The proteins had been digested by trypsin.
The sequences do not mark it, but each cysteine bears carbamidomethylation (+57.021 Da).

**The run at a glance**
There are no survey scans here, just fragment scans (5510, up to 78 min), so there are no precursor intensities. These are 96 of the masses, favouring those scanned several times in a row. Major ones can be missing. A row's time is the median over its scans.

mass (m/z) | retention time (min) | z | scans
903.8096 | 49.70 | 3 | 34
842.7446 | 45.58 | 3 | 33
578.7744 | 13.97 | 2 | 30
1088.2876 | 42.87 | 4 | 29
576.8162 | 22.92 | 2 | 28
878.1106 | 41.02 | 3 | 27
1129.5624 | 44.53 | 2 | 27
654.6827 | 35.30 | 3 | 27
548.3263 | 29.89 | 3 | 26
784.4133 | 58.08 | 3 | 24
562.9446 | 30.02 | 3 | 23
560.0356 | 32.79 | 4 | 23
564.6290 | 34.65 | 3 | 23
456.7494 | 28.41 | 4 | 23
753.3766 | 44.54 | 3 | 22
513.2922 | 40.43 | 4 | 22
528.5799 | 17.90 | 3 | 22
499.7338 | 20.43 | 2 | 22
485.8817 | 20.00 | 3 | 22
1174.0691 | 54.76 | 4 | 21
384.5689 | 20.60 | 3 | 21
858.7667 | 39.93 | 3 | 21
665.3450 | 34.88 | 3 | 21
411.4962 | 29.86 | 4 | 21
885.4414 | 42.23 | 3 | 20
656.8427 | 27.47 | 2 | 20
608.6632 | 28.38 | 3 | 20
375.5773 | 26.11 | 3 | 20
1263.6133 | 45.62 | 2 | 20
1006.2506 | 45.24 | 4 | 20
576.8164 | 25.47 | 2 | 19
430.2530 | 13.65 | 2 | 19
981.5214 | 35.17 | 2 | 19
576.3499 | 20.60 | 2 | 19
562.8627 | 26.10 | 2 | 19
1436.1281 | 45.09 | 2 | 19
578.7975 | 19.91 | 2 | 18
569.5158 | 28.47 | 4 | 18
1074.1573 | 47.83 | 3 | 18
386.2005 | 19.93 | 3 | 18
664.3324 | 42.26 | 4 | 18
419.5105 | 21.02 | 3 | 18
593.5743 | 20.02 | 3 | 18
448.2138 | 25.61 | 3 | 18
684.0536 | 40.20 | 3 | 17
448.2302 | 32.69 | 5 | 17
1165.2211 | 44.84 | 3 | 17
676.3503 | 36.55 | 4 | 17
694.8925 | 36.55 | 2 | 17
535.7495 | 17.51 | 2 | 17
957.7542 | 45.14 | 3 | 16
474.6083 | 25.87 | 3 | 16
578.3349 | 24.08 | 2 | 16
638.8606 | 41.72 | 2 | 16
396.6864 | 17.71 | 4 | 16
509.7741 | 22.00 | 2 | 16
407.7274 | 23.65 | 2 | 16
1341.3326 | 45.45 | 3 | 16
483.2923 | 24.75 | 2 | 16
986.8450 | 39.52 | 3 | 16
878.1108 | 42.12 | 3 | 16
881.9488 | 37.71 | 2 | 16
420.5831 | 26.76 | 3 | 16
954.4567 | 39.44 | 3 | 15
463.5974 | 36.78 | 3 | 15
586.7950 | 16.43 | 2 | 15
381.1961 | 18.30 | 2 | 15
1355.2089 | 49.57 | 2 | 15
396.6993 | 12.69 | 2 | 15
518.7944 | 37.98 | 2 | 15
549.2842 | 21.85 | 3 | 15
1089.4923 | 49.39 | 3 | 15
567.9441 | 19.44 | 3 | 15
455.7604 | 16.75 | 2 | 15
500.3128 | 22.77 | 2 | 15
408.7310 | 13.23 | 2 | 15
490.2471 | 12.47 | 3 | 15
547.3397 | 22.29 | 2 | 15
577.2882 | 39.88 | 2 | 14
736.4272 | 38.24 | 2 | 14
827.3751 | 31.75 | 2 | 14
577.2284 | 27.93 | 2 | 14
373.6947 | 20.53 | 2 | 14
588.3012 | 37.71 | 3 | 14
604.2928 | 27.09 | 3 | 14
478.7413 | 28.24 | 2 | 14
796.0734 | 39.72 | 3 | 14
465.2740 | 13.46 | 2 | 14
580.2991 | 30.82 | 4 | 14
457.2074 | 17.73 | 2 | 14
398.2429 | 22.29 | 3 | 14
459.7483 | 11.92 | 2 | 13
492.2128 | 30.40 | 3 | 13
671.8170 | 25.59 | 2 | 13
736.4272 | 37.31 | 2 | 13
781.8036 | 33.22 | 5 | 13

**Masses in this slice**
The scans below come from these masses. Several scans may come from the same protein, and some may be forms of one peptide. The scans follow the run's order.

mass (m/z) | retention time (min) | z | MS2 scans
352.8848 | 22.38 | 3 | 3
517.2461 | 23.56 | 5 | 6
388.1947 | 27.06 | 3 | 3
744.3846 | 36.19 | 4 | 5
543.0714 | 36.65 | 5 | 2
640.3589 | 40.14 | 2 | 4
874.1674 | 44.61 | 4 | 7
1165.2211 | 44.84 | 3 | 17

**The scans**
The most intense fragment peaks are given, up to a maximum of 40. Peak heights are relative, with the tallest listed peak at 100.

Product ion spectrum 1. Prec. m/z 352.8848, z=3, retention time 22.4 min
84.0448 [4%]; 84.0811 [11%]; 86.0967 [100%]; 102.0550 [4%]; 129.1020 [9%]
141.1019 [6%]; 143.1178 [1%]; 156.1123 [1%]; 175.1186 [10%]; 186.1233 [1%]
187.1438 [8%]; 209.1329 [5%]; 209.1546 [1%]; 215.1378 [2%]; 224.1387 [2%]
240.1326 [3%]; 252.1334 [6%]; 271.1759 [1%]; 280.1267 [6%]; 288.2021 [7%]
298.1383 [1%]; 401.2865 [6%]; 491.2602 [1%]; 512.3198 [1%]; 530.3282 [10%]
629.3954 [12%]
Explained peaks: none
Plausible peptides: no confident match

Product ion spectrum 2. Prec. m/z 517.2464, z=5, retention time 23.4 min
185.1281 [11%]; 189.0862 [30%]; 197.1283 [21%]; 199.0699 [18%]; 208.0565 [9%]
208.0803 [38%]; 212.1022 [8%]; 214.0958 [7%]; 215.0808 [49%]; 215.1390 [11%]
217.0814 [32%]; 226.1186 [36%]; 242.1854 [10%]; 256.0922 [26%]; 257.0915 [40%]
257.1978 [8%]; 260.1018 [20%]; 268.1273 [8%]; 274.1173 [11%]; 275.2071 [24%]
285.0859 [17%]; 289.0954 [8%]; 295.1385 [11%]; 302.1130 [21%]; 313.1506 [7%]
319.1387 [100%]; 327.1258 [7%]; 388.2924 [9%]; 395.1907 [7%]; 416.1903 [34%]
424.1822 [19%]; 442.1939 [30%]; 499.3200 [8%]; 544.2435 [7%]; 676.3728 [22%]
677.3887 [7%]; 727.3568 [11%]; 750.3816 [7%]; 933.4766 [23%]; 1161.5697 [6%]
Explained peaks: none
Plausible peptides: no reliable match

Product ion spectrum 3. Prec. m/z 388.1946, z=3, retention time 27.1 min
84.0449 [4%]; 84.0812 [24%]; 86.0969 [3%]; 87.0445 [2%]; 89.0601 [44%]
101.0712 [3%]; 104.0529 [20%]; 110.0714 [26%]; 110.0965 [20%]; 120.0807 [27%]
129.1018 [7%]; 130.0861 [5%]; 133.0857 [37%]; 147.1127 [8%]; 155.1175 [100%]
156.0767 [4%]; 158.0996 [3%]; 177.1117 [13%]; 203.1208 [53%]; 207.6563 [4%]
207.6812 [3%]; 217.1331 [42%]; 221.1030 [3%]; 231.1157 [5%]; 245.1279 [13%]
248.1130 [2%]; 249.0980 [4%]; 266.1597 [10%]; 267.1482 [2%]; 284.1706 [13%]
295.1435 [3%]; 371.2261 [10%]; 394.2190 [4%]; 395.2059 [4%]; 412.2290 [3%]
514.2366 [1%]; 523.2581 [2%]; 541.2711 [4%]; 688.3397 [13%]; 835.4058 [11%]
Explained peaks: 147.11 is y1, 284.17 is y2, 412.23 is y3, 541.27 is y4, 688.34 is y5, 835.41 is y6, 231.12 is b2, 129.10 is y1-H2O, 130.09 is y1-NH3, 266.16 is y2-H2O, 394.22 is y3-H2O, 395.21 is y3-NH3, 523.26 is y4-H2O, 203.12 is a2, 84.04 is imm(E-H2O), 84.08 is imm(K-NH3), 101.07 is imm(Q), 104.05 is imm(M), 110.07 is imm(H), 120.08 is imm(F)
Plausible peptides:
1) VMPFFEQHK (confident)

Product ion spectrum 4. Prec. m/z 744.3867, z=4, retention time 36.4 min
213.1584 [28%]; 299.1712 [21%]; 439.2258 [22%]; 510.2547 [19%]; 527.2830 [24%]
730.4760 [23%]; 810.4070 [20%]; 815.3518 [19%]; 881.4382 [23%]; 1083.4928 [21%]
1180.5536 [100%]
Explained peaks: 439.23 is y3, 810.41 is y7, 881.44 is y8, 1083.49 is y10, 1180.55 is y11, 213.16 is b2, 527.28 is b5, 510.25 is b5-NH3, 299.17 is int. NAL
Plausible peptides:
1) VLENALVPPM(ox)GESTVKLPSDAGSNITYR (fairly confident)

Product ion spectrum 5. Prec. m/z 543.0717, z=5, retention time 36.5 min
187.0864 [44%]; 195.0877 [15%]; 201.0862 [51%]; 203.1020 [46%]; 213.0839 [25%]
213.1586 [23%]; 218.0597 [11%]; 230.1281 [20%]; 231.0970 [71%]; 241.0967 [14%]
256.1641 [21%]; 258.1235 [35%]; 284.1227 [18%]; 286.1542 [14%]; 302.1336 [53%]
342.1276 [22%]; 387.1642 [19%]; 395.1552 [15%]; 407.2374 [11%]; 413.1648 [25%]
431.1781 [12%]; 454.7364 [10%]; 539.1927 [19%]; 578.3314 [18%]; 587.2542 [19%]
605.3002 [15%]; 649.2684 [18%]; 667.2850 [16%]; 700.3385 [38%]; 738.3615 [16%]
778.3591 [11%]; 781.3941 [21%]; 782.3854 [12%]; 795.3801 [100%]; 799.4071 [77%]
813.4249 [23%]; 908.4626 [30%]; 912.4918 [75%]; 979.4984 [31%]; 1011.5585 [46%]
Explained peaks: 908.46 is y16-H2O++
Plausible peptides:
1) GYSTLN(deam)SGPATRILSVTAYPAHYDR (doubtful)
2) LKMHENAAWLDGQRLPPQGYAADE picked at isotope +1 (doubtful)

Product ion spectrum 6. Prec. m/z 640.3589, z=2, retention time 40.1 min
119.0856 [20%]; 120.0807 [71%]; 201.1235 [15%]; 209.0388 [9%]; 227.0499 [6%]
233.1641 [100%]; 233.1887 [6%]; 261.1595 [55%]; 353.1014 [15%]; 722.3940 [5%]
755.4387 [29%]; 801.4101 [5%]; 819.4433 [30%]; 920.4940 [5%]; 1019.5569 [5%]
Explained peaks: 722.39 is y6, 819.44 is y7, 920.49 is y8, 1019.56 is y9, 261.16 is b2, 233.16 is a2, 201.12 is int. VT, 120.08 is imm(F)
Plausible peptides:
1) FIVTPPLFAM(ox)K (fairly confident)

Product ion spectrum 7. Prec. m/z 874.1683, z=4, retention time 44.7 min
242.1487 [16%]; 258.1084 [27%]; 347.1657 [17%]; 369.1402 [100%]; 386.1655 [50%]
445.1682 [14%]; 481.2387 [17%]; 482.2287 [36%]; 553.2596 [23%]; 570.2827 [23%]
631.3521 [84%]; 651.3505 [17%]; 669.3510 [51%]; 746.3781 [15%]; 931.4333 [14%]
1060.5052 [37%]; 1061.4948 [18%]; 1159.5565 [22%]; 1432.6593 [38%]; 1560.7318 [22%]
Explained peaks: 347.17 is y3, 631.35 is y6, 746.38 is y7, 1060.51 is y10, 1159.56 is y11, 1432.66 is y13, 1560.73 is y14, 258.11 is b2, 386.17 is b3, 570.28 is b5, 669.35 is b6, 369.14 is b3-NH3, 481.24 is b4-H2O, 482.23 is b4-NH3, 553.26 is b5-NH3, 651.35 is b6-H2O, 242.15 is int. QL, 445.17 is int. TNND
Plausible peptides:
1) QEQLAVTNNDENSTYLIQSWVENADGVKDGR (fairly confident)

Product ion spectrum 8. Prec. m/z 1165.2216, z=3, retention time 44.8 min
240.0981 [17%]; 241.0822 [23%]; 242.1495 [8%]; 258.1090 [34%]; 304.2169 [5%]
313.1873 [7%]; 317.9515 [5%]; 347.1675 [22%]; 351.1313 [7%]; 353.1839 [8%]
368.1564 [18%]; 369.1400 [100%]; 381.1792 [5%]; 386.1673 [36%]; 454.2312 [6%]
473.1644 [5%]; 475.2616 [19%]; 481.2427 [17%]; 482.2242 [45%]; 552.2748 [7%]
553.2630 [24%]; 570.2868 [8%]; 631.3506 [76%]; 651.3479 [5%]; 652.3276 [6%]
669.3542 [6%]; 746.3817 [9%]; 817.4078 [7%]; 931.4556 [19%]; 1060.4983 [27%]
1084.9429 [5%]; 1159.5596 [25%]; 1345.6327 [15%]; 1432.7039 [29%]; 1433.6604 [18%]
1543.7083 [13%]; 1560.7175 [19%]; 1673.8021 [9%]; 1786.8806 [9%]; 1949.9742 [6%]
The same neutral mass as scan 7, in a different charge state and at about the same time. Recurring here: that scan's b5, b6, y3, y6, y7, y10, y11 and y14.
Explained peaks: 347.17 is y3, 475.26 is y4, 631.35 is y6, 746.38 is y7, 817.41 is y8, 931.46 is y9, 1060.50 is y10, 1159.56 is y11, 1345.63 is y12, 1432.70 is y13, 1560.72 is y14, 1673.80 is y15, 1786.88 is y16, 1949.97 is y17, 258.11 is b2, 386.17 is b3, 570.29 is b5, 669.35 is b6, 1543.71 is y14-NH3, 240.10 is b2-H2O, 241.08 is b2-NH3, 368.16 is b3-H2O, 369.14 is b3-NH3, 481.24 is b4-H2O, 482.22 is b4-NH3, 552.27 is b5-H2O, 553.26 is b5-NH3, 651.35 is b6-H2O, 652.33 is b6-NH3, 242.15 is int. QL, 313.19 is int. QLA, 473.16 is int. NNDE
Plausible peptides:
1) QEQLAVTNNDENSTYLIQSWVENADGVKDGR (confident)

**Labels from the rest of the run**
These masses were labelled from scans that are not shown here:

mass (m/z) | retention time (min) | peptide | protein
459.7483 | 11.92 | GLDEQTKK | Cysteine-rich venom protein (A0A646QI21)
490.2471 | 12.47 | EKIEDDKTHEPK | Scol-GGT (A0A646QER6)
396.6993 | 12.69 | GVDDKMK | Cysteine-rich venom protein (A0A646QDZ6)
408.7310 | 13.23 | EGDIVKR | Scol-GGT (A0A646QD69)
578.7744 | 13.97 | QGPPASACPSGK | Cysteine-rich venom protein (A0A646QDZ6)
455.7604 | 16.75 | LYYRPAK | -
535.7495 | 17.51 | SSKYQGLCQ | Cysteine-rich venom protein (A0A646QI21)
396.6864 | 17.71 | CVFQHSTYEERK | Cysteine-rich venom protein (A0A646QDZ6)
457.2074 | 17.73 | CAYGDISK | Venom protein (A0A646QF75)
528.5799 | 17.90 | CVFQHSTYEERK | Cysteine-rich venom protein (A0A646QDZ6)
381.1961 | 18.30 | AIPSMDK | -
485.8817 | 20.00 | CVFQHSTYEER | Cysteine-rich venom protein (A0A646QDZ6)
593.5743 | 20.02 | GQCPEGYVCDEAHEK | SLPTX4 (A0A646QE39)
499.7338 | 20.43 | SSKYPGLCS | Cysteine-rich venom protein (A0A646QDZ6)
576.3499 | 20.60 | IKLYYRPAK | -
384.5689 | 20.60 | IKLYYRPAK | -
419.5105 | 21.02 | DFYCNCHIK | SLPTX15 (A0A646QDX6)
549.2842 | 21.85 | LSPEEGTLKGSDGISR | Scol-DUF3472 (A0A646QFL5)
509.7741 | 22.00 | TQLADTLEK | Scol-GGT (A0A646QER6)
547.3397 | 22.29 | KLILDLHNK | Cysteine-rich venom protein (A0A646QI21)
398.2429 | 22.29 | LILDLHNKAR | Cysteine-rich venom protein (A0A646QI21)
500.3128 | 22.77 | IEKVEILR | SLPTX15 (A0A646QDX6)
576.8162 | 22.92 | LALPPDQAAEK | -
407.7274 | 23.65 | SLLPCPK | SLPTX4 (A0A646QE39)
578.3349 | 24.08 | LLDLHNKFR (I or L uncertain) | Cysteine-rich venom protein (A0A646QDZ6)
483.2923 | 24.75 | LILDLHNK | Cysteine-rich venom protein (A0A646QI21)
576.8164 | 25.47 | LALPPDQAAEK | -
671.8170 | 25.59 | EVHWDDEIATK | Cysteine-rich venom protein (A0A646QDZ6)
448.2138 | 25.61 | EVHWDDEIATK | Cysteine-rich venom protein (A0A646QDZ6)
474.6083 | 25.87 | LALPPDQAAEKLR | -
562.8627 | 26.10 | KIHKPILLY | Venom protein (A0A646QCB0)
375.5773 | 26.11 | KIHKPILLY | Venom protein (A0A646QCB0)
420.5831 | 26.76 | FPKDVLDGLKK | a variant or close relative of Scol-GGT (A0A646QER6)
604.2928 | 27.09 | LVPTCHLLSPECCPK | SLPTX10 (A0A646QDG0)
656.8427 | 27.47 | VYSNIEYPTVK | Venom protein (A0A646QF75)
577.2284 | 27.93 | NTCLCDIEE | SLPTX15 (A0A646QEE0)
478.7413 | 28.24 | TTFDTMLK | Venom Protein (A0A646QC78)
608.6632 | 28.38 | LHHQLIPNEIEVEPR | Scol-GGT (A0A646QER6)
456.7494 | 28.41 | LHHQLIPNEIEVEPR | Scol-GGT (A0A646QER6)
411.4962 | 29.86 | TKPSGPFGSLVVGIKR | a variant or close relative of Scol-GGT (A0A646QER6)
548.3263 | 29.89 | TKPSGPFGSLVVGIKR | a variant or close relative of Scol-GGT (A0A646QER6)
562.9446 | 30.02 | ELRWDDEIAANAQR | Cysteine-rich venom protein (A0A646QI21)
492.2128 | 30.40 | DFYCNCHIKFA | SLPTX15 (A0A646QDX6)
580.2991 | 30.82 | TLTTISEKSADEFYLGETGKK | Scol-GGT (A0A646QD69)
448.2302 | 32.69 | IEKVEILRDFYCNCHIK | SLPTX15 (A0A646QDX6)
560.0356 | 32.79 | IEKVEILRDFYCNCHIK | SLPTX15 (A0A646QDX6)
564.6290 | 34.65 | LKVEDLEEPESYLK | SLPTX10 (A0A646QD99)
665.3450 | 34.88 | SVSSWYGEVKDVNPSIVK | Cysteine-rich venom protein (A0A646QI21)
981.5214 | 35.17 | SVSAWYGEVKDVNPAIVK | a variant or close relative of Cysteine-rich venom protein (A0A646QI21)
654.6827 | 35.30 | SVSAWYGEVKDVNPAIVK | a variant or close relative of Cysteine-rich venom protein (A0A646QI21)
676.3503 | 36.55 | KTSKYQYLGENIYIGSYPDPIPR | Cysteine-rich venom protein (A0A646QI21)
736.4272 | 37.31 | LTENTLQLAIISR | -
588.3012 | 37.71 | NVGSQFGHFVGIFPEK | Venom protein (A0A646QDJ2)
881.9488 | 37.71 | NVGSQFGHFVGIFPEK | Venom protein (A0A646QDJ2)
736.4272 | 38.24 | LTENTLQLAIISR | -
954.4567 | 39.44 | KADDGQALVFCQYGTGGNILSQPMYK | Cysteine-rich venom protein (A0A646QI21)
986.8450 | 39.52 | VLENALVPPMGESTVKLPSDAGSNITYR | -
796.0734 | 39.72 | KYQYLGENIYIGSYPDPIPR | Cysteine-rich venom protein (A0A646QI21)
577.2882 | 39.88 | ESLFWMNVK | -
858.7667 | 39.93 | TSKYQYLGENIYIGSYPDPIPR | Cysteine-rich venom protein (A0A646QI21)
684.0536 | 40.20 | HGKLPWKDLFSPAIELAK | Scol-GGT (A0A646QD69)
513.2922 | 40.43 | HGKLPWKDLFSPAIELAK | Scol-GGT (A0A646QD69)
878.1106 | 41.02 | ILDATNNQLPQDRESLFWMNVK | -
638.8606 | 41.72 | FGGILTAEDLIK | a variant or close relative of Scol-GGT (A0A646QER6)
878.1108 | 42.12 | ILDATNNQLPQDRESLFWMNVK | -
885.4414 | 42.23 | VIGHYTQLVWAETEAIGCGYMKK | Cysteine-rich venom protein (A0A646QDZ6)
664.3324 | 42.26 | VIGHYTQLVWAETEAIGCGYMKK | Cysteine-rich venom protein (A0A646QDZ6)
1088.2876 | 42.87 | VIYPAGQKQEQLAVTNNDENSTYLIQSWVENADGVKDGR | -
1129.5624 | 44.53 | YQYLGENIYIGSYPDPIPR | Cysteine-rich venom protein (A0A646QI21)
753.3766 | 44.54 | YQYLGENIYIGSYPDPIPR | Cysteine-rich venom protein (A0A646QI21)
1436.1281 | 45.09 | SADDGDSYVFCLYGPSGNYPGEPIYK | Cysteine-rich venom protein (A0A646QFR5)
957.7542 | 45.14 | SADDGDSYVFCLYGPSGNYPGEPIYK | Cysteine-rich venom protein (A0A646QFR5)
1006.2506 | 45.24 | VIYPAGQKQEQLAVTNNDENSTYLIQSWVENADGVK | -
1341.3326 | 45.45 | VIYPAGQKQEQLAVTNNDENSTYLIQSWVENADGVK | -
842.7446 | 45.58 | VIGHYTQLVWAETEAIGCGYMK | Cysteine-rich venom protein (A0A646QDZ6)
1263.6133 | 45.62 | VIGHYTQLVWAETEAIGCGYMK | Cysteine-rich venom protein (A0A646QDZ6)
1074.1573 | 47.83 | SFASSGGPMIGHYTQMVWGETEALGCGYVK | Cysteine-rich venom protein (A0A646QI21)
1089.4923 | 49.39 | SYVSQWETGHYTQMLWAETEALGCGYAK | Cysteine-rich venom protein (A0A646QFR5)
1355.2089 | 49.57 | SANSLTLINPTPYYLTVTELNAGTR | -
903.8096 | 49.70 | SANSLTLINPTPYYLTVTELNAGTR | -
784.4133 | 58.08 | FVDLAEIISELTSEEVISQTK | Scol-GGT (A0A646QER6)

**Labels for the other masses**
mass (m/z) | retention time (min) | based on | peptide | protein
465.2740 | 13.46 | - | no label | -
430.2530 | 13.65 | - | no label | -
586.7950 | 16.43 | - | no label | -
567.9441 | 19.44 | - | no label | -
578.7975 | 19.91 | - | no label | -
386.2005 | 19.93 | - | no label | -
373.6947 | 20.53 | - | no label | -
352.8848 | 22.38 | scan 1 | no label | -
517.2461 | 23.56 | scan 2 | no label | -
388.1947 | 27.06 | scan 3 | VMPFFEQHK | -
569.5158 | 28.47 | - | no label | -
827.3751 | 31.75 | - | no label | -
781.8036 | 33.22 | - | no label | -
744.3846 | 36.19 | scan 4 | VLENALVPPM(ox)GESTVKLPSDAGSNITYR | -
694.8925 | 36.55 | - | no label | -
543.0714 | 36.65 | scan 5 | GYSTLN(deam)SGPATRILSVTAYPAHYDR (only a guess) | -
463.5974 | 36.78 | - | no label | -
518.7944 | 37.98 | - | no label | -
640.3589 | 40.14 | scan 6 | FIVTPPLFAM(ox)K | -
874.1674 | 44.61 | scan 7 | QEQLAVTNNDENSTYLIQSWVENADGVKDGR | -
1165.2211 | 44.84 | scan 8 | QEQLAVTNNDENSTYLIQSWVENADGVKDGR | -
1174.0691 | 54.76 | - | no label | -